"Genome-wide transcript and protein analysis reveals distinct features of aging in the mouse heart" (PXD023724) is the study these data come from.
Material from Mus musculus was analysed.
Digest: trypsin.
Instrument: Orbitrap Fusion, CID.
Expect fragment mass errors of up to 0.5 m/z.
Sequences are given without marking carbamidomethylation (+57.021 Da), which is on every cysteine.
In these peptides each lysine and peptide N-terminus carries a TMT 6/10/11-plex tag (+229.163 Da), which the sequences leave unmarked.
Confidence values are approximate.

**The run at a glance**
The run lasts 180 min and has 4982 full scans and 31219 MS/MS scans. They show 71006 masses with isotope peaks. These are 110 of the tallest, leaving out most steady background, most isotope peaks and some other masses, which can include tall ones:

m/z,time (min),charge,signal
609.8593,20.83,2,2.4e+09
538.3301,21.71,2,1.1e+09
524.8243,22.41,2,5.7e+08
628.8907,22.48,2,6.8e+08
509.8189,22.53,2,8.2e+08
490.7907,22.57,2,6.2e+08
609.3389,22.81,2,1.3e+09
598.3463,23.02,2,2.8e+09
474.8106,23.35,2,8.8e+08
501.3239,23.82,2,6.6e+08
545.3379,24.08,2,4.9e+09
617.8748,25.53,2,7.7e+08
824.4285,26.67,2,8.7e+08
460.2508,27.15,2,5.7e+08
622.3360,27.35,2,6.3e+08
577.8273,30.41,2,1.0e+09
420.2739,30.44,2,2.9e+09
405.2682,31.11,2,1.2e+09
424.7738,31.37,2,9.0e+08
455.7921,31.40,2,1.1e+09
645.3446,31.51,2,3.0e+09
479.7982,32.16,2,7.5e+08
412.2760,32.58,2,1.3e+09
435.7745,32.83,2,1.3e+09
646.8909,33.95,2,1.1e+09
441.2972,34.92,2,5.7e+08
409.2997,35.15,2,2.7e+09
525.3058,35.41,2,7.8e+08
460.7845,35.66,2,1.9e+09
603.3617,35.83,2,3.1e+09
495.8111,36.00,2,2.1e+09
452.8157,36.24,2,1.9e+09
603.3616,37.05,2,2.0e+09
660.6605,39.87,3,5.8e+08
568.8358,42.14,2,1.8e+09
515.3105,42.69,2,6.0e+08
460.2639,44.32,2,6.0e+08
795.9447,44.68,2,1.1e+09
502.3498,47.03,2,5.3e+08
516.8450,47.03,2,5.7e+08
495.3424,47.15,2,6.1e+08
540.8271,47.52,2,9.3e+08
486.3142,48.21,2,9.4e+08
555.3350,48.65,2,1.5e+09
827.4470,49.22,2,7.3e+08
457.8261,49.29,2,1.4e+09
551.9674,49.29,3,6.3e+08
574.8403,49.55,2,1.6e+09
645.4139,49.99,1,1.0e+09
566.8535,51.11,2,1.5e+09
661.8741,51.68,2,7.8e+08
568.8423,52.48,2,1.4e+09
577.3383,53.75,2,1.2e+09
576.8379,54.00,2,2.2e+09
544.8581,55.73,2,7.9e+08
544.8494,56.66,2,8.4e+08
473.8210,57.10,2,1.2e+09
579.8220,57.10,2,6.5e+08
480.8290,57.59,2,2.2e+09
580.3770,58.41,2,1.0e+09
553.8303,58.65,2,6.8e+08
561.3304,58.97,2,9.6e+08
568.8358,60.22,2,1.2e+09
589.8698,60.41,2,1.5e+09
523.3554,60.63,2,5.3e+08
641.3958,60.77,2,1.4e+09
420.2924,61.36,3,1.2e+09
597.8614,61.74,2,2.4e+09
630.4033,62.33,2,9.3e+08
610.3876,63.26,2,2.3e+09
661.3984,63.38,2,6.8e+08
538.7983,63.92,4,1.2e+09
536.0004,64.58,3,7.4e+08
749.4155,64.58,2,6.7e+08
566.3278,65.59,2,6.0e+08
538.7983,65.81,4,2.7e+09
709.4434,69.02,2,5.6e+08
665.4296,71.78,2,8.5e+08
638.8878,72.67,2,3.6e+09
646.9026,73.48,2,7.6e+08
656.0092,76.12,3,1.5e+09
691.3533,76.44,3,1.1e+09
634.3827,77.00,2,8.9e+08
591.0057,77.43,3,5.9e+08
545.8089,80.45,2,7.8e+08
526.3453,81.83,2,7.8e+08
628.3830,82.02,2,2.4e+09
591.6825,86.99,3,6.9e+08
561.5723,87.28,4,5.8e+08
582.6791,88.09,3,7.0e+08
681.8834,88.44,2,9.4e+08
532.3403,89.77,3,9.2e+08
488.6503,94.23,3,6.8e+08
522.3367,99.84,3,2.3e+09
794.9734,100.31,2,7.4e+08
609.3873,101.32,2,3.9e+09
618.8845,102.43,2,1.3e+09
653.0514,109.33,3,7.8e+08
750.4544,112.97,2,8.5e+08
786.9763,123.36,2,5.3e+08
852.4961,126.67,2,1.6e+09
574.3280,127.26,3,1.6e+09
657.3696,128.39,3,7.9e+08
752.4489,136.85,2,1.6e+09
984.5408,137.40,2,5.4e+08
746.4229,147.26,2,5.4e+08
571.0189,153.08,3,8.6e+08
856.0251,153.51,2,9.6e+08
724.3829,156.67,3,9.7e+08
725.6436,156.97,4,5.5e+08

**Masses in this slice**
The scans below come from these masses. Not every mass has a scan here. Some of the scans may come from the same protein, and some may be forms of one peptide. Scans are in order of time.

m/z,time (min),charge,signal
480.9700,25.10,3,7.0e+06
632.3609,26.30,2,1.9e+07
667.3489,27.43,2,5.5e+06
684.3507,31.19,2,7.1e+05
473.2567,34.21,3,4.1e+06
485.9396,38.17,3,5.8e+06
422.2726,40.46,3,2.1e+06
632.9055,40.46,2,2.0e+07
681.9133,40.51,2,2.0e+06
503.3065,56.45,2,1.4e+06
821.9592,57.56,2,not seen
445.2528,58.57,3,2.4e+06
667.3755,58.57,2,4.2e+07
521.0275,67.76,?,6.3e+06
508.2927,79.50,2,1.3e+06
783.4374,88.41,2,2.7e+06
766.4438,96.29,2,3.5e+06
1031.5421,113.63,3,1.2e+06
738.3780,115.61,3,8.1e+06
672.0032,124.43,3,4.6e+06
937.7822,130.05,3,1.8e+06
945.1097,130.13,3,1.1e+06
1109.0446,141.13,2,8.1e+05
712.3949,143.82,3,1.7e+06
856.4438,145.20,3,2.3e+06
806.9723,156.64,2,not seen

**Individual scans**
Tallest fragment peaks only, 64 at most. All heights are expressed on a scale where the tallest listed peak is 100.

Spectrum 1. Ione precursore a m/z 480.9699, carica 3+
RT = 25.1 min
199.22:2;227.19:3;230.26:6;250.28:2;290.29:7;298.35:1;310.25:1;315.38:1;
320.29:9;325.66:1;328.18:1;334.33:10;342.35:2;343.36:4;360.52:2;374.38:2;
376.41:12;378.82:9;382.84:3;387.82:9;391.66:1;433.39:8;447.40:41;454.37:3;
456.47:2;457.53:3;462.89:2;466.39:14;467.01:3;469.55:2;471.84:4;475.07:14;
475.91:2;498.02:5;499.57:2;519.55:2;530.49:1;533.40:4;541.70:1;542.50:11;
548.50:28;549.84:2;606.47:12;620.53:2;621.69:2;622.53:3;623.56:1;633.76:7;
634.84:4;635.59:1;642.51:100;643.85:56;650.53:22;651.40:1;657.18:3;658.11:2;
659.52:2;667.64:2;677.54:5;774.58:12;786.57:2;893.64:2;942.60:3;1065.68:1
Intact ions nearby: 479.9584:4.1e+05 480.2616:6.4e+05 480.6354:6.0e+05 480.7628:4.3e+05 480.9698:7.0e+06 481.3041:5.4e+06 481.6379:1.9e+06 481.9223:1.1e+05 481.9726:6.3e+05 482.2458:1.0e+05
Candidate sequences: {"IRPAPETAK": "99%"}
Fragment ions:
y1: 376.41
y2: 447.40
y3: 548.50
y4: 677.54
y5: 774.58
y5^2: 387.82
y7: 942.60
y7^2: 471.84
y8^2: 549.84
b1: 343.36
b2^2: 250.28
b4: 667.64
b4^2: 334.33
b5^2: 382.84
b6: 893.64
b7^2: 498.02
b8^2: 533.40
y4-H2O: 659.52
y5-H2O^2: 378.82
y7-H2O^2: 462.89
b4-NH3: 650.53
precursor-H2O^3: 475.07
b4-NH3+i: 651.40

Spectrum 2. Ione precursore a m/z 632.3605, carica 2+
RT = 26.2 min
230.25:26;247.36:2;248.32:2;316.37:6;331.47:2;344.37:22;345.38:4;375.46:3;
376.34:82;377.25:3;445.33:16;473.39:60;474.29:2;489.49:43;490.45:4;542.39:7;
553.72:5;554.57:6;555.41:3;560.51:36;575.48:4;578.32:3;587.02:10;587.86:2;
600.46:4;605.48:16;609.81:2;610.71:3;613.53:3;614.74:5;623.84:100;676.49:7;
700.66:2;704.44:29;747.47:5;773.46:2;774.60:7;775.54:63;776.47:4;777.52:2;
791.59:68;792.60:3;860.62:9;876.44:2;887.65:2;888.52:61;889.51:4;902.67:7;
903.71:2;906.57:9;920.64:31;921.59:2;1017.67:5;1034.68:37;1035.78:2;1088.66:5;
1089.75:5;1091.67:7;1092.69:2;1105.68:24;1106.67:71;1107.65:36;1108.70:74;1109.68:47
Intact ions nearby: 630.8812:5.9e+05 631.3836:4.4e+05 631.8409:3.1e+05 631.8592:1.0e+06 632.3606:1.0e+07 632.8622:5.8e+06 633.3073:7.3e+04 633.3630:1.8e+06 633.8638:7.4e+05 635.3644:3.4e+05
Candidate sequences: {"NECAAIK": "90%"}
Fragment ions:
y1: 376.34
y2: 489.49
y3: 560.51
y5: 791.59
y6: 920.64
b1: 344.37
b2: 473.39
b4: 704.44
b5: 775.54
b6: 888.52
y4-H2O: 613.53
y5-NH3: 774.60
y6-H2O: 902.67
a2: 445.33
a3: 605.48
a4: 676.49
a5: 747.47
a6: 860.62
precursor-H2O^2: 623.84
y1+i: 377.25
b2+i: 474.29
y2+i: 490.45
b5+i: 776.47
y5+i: 792.60
b6+i: 889.51
y6-H2O+i: 903.71
y6+i: 921.59

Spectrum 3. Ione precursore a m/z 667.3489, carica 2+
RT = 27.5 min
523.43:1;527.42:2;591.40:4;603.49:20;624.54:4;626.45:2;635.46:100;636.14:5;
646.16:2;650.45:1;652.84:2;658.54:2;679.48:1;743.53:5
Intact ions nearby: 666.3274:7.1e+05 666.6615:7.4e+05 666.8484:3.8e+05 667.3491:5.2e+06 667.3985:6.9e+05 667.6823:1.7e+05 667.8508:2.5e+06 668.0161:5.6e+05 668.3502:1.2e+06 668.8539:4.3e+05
Candidate sequences: {"M[Oxidation]VDGYM[Oxidation]K": "90%"}
Fragment ions:
y4: 743.53
b3: 591.40
precursor-H2O^2: 658.54

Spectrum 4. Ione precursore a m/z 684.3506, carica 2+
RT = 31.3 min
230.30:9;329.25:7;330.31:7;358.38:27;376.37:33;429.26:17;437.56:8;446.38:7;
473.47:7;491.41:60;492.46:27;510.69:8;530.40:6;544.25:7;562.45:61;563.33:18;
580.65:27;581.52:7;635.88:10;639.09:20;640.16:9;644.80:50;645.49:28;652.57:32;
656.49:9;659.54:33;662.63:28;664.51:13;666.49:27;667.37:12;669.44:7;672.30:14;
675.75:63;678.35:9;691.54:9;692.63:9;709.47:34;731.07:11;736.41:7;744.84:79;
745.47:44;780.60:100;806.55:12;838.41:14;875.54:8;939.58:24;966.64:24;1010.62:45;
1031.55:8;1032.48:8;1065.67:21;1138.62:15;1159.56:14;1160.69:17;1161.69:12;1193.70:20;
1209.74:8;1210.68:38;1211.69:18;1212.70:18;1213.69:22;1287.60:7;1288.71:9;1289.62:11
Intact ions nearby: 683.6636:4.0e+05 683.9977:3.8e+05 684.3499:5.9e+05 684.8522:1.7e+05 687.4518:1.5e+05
Candidate sequences: {"QATEFCVQR": "99%"}
Fragment ions:
y4: 562.45
y5: 709.47
y6: 838.41
y7: 939.58
y8: 1010.62
b1: 358.38
b2: 429.26
b3: 530.40
b4: 659.54
b5: 806.55
b6: 966.64
b7: 1065.67
b8: 1193.70
a1: 330.31
precursor-H2O^2: 675.75
y4+i: 563.33

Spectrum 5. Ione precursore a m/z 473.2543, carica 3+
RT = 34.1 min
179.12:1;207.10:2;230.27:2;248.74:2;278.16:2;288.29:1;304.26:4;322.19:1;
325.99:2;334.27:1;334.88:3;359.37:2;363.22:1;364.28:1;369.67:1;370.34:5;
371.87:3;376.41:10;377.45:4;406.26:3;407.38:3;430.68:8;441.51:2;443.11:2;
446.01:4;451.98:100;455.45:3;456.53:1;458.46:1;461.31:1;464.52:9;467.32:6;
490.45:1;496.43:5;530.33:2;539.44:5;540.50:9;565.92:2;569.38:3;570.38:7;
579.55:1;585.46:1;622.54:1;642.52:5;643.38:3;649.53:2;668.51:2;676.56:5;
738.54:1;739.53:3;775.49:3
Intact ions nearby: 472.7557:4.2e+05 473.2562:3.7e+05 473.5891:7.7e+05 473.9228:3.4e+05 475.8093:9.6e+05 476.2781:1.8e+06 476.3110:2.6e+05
Candidate sequences: {"IM[Oxidation]GEVM[Oxidation]HALR": "90%"}
Fragment ions:
y3: 359.37
y4: 496.43
y6^2: 371.87
y8^2: 464.52
b4: 676.56
b5: 775.49

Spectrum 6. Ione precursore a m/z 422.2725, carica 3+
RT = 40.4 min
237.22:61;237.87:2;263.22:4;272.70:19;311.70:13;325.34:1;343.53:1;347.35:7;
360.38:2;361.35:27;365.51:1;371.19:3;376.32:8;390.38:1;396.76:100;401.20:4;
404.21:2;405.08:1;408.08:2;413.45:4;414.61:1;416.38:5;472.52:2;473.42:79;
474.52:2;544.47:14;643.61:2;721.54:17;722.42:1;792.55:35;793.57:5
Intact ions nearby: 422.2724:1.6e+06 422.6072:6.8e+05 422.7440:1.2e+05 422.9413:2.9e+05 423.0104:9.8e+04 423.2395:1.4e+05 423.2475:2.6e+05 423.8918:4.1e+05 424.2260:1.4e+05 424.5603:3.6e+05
Candidate sequences: {"TPPPVAPK": "99%"}
Fragment ions:
y1: 376.32
y2: 473.42
y2^2: 237.22
y3: 544.47
y3^2: 272.70
b3^2: 263.22
b4^2: 311.70
b5: 721.54
b5^2: 361.35
b6: 792.55
b6^2: 396.76
precursor-H2O^3: 416.38
y2+i: 474.52
b5+i: 722.42
b6+i: 793.57

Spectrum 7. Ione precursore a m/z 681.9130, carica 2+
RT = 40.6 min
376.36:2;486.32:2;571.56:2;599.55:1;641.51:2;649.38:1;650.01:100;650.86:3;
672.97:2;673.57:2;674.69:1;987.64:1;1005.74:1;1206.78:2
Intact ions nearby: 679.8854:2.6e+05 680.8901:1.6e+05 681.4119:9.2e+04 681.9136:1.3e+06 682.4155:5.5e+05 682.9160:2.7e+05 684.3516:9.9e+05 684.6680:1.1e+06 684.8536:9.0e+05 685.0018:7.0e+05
Candidate sequences: {"QQIM[Oxidation]QLK": "50%", "QQLM[Oxidation]LQK": "40%"}
Fragment ions, taking the likeliest candidate:
y1: 376.36
b2: 486.32
precursor-H2O^2: 672.97

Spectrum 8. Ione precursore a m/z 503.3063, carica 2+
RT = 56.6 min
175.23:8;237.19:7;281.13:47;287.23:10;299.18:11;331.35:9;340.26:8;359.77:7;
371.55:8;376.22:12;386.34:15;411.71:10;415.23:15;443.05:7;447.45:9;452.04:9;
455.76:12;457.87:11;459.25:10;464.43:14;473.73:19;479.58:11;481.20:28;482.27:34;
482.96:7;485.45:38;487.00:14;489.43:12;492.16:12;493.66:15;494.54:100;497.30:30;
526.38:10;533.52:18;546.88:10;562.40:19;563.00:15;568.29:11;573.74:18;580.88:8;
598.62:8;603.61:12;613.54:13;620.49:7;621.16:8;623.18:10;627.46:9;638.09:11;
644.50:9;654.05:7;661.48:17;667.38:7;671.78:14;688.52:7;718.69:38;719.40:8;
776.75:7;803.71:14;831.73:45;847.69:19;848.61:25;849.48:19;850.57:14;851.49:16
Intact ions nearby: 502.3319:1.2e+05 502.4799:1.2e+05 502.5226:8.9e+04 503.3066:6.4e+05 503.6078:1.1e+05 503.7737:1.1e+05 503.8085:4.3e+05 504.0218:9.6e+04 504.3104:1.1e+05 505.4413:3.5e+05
Candidate sequences: {"GVFQGLR": "95%"}
Fragment ions:
y1: 175.23
y5: 620.49
b1: 287.23
b2: 386.34
b3: 533.52
b4: 661.48
b5: 718.69
b6: 831.73
b4-NH3: 644.50
precursor-H2O^2: 494.54

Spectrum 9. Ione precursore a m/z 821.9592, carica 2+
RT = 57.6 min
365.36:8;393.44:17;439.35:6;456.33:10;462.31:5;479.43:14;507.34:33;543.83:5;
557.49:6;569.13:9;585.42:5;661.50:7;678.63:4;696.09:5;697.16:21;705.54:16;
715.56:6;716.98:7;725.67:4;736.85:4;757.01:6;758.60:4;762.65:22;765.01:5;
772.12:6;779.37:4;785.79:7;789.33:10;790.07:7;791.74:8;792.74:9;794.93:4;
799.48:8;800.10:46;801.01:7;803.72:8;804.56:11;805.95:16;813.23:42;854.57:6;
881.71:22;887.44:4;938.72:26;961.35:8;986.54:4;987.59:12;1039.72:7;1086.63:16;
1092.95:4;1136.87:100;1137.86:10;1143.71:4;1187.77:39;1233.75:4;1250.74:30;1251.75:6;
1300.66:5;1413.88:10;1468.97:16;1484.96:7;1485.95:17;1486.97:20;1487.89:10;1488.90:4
Candidate sequences: {"YNPTGPQVTPLAR": "99%"}
Fragment ions:
y4: 456.33
y5: 557.49
y8: 881.71
y9: 938.72
y10: 1039.72
y11: 1136.87
y11^2: 569.13
y12: 1250.74
b1: 393.44
b2: 507.34
b4: 705.54
b5: 762.65
b7: 987.59
b8: 1086.63
b9: 1187.77
b12: 1468.97
y4-NH3: 439.35
y12-NH3: 1233.75
a1: 365.36
a2: 479.43
precursor-H2O^2: 813.23
y11+i: 1137.86
y12+i: 1251.75

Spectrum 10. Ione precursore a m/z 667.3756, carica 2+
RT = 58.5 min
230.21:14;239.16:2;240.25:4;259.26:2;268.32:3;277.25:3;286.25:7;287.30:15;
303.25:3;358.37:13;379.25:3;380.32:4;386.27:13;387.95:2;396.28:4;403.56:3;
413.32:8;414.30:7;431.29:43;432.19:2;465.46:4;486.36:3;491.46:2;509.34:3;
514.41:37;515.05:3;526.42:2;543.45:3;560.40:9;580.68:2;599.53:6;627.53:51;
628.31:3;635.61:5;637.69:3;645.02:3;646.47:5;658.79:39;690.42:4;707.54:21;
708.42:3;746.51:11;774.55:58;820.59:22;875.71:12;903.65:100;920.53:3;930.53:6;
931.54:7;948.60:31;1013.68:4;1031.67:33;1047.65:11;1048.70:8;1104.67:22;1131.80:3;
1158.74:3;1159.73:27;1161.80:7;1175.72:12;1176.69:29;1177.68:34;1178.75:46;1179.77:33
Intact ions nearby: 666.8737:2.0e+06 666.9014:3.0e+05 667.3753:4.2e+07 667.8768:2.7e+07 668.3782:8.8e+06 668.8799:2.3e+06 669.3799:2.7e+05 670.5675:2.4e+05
Candidate sequences: {"GVQLFEQQR": "99%"}
Fragment ions:
y2: 303.25
y3: 431.29
y4: 560.40
y5: 707.54
y6: 820.59
y7: 948.60
y8: 1047.65
b1: 287.30
b2: 386.27
b3: 514.41
b4: 627.53
b5: 774.55
b6: 903.65
b7: 1031.67
b8: 1159.73
y2-NH3: 286.25
y3-H2O: 413.32
y5-NH3: 690.42
y7-H2O: 930.53
y7-NH3: 931.54
b7-H2O: 1013.68
a1: 259.26
a2: 358.37
a3: 486.36
a4: 599.53
a5: 746.51
a6: 875.71
a8: 1131.80
precursor-H2O^2: 658.79
y3+i: 432.19
y5+i: 708.42
y8+i: 1048.70

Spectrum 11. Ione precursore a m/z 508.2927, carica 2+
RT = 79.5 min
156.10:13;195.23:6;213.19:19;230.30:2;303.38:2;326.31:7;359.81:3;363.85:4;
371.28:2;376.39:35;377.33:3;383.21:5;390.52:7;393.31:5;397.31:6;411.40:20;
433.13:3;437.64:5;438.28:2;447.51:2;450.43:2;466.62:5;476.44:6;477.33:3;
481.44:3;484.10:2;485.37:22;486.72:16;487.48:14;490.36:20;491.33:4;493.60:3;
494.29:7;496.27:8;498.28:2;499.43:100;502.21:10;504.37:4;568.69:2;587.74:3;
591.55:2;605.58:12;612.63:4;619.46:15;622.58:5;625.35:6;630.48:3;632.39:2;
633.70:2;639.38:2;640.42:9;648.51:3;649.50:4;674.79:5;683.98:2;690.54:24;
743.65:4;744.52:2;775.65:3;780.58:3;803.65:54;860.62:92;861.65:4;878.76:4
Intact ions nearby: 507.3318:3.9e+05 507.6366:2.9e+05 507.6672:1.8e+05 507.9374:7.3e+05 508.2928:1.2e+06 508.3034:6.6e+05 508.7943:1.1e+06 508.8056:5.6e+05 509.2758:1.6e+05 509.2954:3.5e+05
Candidate sequences: {"FIEALGH": "98%"}
Fragment ions:
y1: 156.10
y2: 213.19
y3: 326.31
y4: 397.31
y6: 639.38
b1: 377.33
b2: 490.36
b3: 619.46
b4: 690.54
b5: 803.65
b6: 860.62
y2-H2O: 195.23
a3: 591.55
precursor-H2O^2: 499.43
b2+i: 491.33
b6+i: 861.65

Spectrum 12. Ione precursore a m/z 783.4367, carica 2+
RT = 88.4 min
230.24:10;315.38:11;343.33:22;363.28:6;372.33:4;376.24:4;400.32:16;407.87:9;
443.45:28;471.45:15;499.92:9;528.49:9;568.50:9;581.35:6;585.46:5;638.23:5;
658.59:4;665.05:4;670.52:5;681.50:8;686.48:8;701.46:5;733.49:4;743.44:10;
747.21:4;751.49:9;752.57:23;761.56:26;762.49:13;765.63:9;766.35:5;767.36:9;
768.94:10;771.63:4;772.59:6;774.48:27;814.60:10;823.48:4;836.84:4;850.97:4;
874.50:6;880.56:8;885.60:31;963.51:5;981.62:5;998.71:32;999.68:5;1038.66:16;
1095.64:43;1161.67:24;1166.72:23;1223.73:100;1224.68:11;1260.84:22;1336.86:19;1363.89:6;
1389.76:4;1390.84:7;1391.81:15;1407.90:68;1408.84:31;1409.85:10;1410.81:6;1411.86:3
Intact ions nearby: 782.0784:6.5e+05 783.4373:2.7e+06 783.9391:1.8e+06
Candidate sequences: {"IGAGGTGAALYVMR": "99%"}
Fragment ions:
y4: 568.50
y5: 681.50
y6: 752.57
y7: 823.48
y8: 880.56
y9: 981.62
y10: 1038.66
y11: 1095.64
y12: 1166.72
y13: 1223.73
b1: 343.33
b2: 400.32
b3: 471.45
b4: 528.49
b5: 585.46
b6: 686.48
b7: 743.44
b8: 814.60
b9: 885.60
b10: 998.71
b11: 1161.67
b12: 1260.84
b13: 1391.81
a1: 315.38
a2: 372.33
a3: 443.45
a6: 658.59
a13: 1363.89
precursor-H2O^2: 774.48
b10+i: 999.68
y13+i: 1224.68

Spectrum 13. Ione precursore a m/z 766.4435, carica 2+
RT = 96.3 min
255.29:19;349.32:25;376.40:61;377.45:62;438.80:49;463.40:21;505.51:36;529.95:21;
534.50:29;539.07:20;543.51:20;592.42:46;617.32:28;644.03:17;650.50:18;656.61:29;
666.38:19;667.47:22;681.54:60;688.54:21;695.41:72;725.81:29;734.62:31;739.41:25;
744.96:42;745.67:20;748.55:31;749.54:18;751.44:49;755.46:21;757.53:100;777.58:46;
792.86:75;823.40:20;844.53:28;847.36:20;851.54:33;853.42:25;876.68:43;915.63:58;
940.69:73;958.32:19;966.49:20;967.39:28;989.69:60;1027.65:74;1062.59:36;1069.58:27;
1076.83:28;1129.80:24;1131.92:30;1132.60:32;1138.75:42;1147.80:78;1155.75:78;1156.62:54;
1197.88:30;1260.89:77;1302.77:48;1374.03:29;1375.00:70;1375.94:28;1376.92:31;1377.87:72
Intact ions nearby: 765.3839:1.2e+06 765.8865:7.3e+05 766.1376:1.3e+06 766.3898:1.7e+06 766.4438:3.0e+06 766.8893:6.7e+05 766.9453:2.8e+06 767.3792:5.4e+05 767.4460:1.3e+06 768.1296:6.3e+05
Candidate sequences: {"FQSGQVLSALPR": "99%"}
Fragment ions:
y5: 543.51
y6: 656.61
y9: 940.69
y10: 1027.65
y11: 1155.75
b1: 377.45
b2: 505.51
b3: 592.42
b5: 777.58
b6: 876.68
b7: 989.69
b8: 1076.83
b9: 1147.80
b10: 1260.89
y2-NH3: 255.29
b9-H2O: 1129.80
a1: 349.32
precursor-H2O^2: 757.53
y11+i: 1156.62

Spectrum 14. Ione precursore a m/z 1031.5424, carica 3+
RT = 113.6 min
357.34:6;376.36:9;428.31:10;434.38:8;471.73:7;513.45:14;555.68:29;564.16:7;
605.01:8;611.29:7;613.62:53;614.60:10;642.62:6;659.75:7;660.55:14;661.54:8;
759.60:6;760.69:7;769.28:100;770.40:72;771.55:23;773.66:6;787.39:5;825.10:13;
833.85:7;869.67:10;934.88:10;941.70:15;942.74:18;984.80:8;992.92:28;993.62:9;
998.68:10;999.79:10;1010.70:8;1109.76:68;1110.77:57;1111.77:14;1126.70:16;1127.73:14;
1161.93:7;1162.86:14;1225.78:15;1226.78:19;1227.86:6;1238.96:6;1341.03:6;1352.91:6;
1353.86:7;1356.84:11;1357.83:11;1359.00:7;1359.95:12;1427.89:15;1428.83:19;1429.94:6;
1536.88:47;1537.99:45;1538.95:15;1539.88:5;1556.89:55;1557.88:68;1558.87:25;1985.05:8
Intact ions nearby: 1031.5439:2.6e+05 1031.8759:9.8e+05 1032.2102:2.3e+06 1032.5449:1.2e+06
Candidate sequences: {"ALNNQPMQVMAEPSNEPAPALFHK": "99%"}
Fragment ions:
y1: 376.36
y2: 513.45
y3: 660.55
y4: 773.66
y6: 941.70
y8: 1109.76
y8^2: 555.68
y9: 1238.96
y10: 1352.91
y12: 1536.88
y12^2: 769.28
y13^2: 833.85
y15^2: 934.88
b6^2: 434.38
b7: 998.68
b8: 1126.70
b9: 1225.78
b9^2: 613.62
b10: 1356.84
b11: 1427.89
b12: 1556.89
b16^2: 992.92
y3+i: 661.54
y8+i: 1110.77
b8+i: 1127.73
b10+i: 1357.83
y12+i: 1537.99

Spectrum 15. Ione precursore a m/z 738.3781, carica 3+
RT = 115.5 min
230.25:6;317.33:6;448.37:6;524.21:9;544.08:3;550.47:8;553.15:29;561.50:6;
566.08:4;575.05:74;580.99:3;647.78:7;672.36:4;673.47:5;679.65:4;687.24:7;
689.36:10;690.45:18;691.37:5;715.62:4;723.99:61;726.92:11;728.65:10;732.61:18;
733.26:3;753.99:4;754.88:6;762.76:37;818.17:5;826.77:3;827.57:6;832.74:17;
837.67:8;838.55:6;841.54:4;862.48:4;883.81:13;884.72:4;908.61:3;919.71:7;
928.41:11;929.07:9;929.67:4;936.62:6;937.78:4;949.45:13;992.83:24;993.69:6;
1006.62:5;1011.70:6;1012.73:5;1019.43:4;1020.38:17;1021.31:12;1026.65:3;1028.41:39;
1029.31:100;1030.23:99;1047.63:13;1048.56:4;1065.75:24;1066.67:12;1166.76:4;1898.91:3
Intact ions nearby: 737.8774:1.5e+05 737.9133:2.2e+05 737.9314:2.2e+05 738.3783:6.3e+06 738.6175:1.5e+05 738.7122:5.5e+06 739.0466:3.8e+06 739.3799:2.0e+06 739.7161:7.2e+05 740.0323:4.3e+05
Candidate sequences: no peptide assigned

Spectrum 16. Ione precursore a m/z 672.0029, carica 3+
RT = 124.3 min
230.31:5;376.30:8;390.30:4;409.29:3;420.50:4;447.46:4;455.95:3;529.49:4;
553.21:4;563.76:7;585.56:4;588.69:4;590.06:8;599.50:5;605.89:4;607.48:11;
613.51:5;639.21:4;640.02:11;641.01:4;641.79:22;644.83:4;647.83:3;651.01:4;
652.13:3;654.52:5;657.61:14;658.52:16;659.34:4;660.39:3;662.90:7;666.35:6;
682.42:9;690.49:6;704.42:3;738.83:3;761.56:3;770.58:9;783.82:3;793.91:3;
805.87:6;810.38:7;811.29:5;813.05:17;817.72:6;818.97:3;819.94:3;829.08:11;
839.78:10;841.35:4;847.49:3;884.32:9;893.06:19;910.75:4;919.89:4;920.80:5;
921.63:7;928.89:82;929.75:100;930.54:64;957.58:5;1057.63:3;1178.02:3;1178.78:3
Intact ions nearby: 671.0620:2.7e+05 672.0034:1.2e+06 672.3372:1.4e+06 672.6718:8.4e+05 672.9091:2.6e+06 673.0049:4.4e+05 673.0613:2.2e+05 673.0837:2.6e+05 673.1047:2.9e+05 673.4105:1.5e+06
Candidate sequences: unassigned

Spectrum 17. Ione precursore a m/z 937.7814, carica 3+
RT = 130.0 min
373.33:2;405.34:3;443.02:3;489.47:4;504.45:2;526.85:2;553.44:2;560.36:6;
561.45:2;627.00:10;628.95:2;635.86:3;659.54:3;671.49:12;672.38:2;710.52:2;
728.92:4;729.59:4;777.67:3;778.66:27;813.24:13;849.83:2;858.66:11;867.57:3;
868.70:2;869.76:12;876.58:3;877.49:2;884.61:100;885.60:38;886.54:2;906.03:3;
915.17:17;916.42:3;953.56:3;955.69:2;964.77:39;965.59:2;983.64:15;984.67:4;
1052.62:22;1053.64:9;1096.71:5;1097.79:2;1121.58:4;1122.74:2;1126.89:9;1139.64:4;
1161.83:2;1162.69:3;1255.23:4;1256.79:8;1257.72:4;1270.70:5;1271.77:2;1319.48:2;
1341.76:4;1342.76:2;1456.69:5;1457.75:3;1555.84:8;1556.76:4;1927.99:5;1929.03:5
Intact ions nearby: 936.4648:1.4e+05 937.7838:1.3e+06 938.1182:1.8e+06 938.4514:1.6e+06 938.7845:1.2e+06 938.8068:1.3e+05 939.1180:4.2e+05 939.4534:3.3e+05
Candidate sequences: {"YCVGDEVSMADVCLVPQVANAER": "99%"}
Fragment ions:
y4: 489.47
y5: 560.36
y6: 659.54
y8: 884.61
y8^2: 443.02
y9: 983.64
y10: 1096.71
y11: 1256.79
b2: 553.44
b6: 953.56
b7: 1052.62
b8: 1139.64
b9: 1270.70
b9^2: 635.86
b10: 1341.76
b10^2: 671.49
b11: 1456.69
b11^2: 728.92
b12: 1555.84
b12^2: 778.66
b13^2: 858.66
b14^2: 915.17
b15: 1927.99
b15^2: 964.77
b18^2: 1126.89
y8-NH3: 867.57
b9-H2O^2: 627.00
b14-H2O^2: 906.03
b15-H2O^2: 955.69
y5+i: 561.45
y8+i: 885.60
y9+i: 984.67
b7+i: 1053.64
y10+i: 1097.79
y11+i: 1257.72
b9+i: 1271.77
b10+i: 1342.76
b11+i: 1457.75
b12+i: 1556.76
b15+i: 1929.03

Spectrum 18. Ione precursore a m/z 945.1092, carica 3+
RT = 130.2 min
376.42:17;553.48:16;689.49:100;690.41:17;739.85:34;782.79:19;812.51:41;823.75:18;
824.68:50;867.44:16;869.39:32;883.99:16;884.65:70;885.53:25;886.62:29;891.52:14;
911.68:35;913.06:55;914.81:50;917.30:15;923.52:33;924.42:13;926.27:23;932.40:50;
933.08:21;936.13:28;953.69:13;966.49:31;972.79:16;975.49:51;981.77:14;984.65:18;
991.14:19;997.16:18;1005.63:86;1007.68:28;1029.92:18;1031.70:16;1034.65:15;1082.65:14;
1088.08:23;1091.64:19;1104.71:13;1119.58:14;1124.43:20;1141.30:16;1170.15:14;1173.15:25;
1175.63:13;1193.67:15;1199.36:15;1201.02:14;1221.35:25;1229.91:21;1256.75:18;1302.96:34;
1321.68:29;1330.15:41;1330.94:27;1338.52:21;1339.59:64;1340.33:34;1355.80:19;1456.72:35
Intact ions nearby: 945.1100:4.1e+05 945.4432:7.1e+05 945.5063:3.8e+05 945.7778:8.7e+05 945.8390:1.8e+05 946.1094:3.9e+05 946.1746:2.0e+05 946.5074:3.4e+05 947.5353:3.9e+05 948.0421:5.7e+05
Candidate sequences: {"YCVGDEVSMADVCLVPQVANAER and a sodium ion in place of a proton (+21.982 Da), position not fixed by the fragments": "40%"}
Fragment ions:
y8: 884.65
y12: 1355.80
y14^2: 782.79
y16^2: 891.52
y18^2: 1005.63
y20^2: 1091.64
y21^2: 1141.30
b11^2: 739.85
b13^2: 869.39
b14^2: 926.27
b15^2: 975.49
b17^2: 1088.08
b19^2: 1173.15
b22^2: 1330.15
y8-NH3: 867.44
y20-H2O^2: 1082.65
b15-H2O^2 or y9-NH3: 966.49
y22^2 or b20-H2O^2: 1221.35
y11 or b21-H2O^2: 1256.75
y8+i: 885.53

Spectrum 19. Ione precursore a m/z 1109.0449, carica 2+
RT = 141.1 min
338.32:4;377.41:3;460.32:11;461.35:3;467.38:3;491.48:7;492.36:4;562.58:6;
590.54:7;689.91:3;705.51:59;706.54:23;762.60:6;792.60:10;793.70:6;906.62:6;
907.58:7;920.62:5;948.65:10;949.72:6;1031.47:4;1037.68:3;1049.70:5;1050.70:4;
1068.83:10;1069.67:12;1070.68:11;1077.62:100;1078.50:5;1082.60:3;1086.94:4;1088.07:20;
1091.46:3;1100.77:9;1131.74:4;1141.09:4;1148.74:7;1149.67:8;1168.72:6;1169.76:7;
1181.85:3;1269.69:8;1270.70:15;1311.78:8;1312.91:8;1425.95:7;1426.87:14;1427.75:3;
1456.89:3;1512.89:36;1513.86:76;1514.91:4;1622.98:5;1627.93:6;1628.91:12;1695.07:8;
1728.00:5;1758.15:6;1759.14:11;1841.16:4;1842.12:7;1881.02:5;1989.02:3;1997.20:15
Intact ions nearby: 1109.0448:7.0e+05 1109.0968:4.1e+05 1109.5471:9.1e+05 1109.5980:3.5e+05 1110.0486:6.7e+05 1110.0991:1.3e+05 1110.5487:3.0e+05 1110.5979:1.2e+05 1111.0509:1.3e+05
Candidate sequences: {"FNVDGWTVYNPVEEYR": "99%"}
Fragment ions:
y2: 338.32
y3: 467.38
y6: 792.60
y7: 906.62
y8: 1069.67
y9: 1168.72
y10: 1269.69
y12: 1512.89
y13: 1627.93
b1: 377.41
b2: 491.48
b3: 590.54
b4: 705.51
b5: 762.60
b6: 948.65
b7: 1049.70
b8: 1148.74
b9: 1311.78
b10: 1425.95
b8-NH3: 1131.74
a3: 562.58
a6: 920.62
b4+i: 706.54
y6+i: 793.70
b6+i: 949.72
b7+i: 1050.70

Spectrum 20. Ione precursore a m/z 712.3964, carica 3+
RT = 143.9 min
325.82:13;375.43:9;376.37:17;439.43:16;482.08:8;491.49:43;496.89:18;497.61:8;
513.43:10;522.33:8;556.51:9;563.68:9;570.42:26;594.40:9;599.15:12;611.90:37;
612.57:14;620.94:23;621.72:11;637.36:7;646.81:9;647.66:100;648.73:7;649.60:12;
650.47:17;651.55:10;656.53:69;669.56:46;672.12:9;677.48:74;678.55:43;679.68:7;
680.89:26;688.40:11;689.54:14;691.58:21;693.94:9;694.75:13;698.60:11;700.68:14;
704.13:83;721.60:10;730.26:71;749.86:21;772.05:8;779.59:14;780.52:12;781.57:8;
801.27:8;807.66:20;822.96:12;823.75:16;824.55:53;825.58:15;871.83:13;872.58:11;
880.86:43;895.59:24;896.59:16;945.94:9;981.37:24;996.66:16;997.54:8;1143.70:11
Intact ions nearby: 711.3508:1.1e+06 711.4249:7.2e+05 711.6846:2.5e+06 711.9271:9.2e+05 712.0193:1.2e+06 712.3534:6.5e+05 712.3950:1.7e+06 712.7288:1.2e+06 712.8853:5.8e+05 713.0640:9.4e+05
Candidate sequences: {"AIVHVQDFTAFWDK": "99%"}
Fragment ions:
y1: 376.37
y2: 491.49
y3: 677.48
y4: 824.55
y5: 895.59
y6: 996.66
y7: 1143.70
y9^2: 693.94
b3: 513.43
b4: 650.47
b4^2: 325.82
b5^2: 375.43
b6^2: 439.43
b7^2: 496.89
b8^2: 570.42
b10^2: 656.53
b11^2: 730.26
b12^2: 822.96
b13^2: 880.86
b9-H2O^2: 611.90
b10-H2O^2: 647.66
b9^2 or y8-H2O^2: 620.94
y3+i: 678.55
y4+i: 825.58
y5+i: 896.59
y6+i: 997.54

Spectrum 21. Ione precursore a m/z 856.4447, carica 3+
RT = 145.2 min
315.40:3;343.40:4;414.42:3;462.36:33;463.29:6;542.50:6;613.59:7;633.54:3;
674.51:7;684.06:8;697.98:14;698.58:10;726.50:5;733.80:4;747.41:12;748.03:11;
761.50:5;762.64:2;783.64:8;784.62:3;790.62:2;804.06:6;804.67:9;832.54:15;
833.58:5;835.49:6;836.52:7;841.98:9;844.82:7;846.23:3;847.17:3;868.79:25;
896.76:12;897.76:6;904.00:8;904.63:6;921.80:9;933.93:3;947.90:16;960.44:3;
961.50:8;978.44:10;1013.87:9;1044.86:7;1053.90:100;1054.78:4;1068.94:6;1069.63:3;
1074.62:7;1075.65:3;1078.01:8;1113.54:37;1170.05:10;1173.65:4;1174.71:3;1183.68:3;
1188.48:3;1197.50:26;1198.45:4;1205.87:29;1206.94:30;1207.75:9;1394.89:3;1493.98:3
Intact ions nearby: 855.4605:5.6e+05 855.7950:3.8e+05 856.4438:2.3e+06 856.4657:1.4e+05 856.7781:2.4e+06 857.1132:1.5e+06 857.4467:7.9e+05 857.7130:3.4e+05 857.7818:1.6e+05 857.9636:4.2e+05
Candidate sequences: {"LAQALGLPYSEVIEASPDGTER plus a sodium ion in place of a proton (+21.982 Da), site not determined": "90%"}
Fragment ions:
y4: 462.36
y6: 674.51
y7: 761.50
y8: 832.54
y9: 961.50
y10: 1074.62
y11: 1173.65
y15^2: 836.52
y17^2: 921.80
y18^2: 978.44
y19^2: 1013.87
b1: 343.40
b2: 414.42
b3: 542.50
b4: 613.59
b5: 726.50
b6: 783.64
b7: 896.76
b11: 1394.89
b12: 1493.98
b12^2: 747.41
b13^2: 804.06
b14^2: 868.79
b16^2: 947.90
b18^2: 1053.90
b21^2: 1197.50
b18-H2O^2: 1044.86
a1: 315.40
y4+i: 463.29
y7+i: 762.64
b6+i: 784.62
y8+i: 833.58
b7+i: 897.76
y10+i: 1075.65
y11+i: 1174.71

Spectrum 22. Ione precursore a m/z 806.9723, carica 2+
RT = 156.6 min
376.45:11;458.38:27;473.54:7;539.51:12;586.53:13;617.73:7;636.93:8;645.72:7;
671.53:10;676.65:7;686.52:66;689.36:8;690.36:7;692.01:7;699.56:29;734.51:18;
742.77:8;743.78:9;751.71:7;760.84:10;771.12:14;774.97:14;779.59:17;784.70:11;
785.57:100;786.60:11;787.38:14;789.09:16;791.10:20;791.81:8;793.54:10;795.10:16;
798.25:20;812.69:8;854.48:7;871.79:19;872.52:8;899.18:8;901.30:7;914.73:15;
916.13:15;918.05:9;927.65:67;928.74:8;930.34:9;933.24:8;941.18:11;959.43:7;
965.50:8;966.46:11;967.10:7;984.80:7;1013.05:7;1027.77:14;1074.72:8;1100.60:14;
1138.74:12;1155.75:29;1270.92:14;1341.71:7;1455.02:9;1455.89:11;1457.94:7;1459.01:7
Candidate sequences: {"LDQLIDFYK": "99%"}
Fragment ions:
y1: 376.45
y2: 539.51
y3: 686.52
y5: 914.73
y6: 1027.77
y7: 1155.75
y8: 1270.92
b2: 458.38
b3: 586.53
b4: 699.56
b5: 812.69
b6: 927.65
b7: 1074.72
a4: 671.53
precursor-H2O^2: 798.25
b6+i: 928.74

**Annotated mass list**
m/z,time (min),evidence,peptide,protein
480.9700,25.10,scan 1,IRPAPETAK,C3
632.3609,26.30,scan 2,NECAAIK,Smyd1
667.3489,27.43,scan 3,M[Oxidation]VDGYM[Oxidation]K,Smyd1
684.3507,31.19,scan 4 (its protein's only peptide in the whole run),QATEFCVQR,Lipe (rests on one peptide)
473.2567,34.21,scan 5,IM[Oxidation]GEVM[Oxidation]HALR,Ldb3
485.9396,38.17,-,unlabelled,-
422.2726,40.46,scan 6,TPPPVAPK,Synpo2l (or a close relative)
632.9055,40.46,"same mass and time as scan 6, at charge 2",TPPPVAPK,Synpo2l (or a close relative)
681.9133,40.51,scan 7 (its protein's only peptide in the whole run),QQIM[Oxidation]QLK (only a guess),"Gpc1, if the peptide is right (rests on one peptide)"
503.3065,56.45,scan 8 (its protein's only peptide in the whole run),GVFQGLR,Gp5 (rests on one peptide)
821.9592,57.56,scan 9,YNPTGPQVTPLAR,Ldb3
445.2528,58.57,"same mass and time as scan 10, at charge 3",GVQLFEQQR,Synpo2l
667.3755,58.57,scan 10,GVQLFEQQR,Synpo2l
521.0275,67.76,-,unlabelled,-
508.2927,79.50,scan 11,FIEALGH,Ldb3
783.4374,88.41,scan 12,IGAGGTGAALYVMR,Ndufa4
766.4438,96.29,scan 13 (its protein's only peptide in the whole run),FQSGQVLSALPR,Cpb2 (rests on one peptide)
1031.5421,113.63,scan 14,ALNNQPMQVMAEPSNEPAPALFHK,Smyd1
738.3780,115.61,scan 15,unlabelled,-
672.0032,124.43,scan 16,unlabelled,-
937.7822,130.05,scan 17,YCVGDEVSMADVCLVPQVANAER,Gstz1
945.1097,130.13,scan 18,"YCVGDEVSMADVCLVPQVANAER plus a sodium ion in place of a proton (+21.982 Da), site not determined (only a guess)","Gstz1, if the peptide is right"
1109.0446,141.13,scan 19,FNVDGWTVYNPVEEYR,Mtm1
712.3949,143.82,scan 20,AIVHVQDFTAFWDK,Abcc4
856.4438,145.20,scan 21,LAQALGLPYSEVIEASPDGTER with a sodium ion in place of a proton (+21.982 Da); the site is not settled,Lars2
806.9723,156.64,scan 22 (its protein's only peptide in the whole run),LDQLIDFYK,Inpp5d (rests on one peptide)

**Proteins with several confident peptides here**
- Scans 2, 3 and 14: 3 peptides of Histone-lysine N-methyltransferase Smyd1 (Smyd1, P97443). These scans cover residues 88-94, 377-383 and 465-488 of its 490 residues.
- Scans 5, 9 and 11: 3 peptides of LIM domain-binding protein 3 (Ldb3, Q9JKS4). These scans cover residues 517-529, 613-622 and 678-684 of its 723 residues.
- Scans 6 and 10: 2 peptides of Synaptopodin 2-like protein (Synpo2l, Q8BWB1). These scans cover residues 384-392 and 718-725 of its 975 residues. 1 of the peptides could also come from a close relative.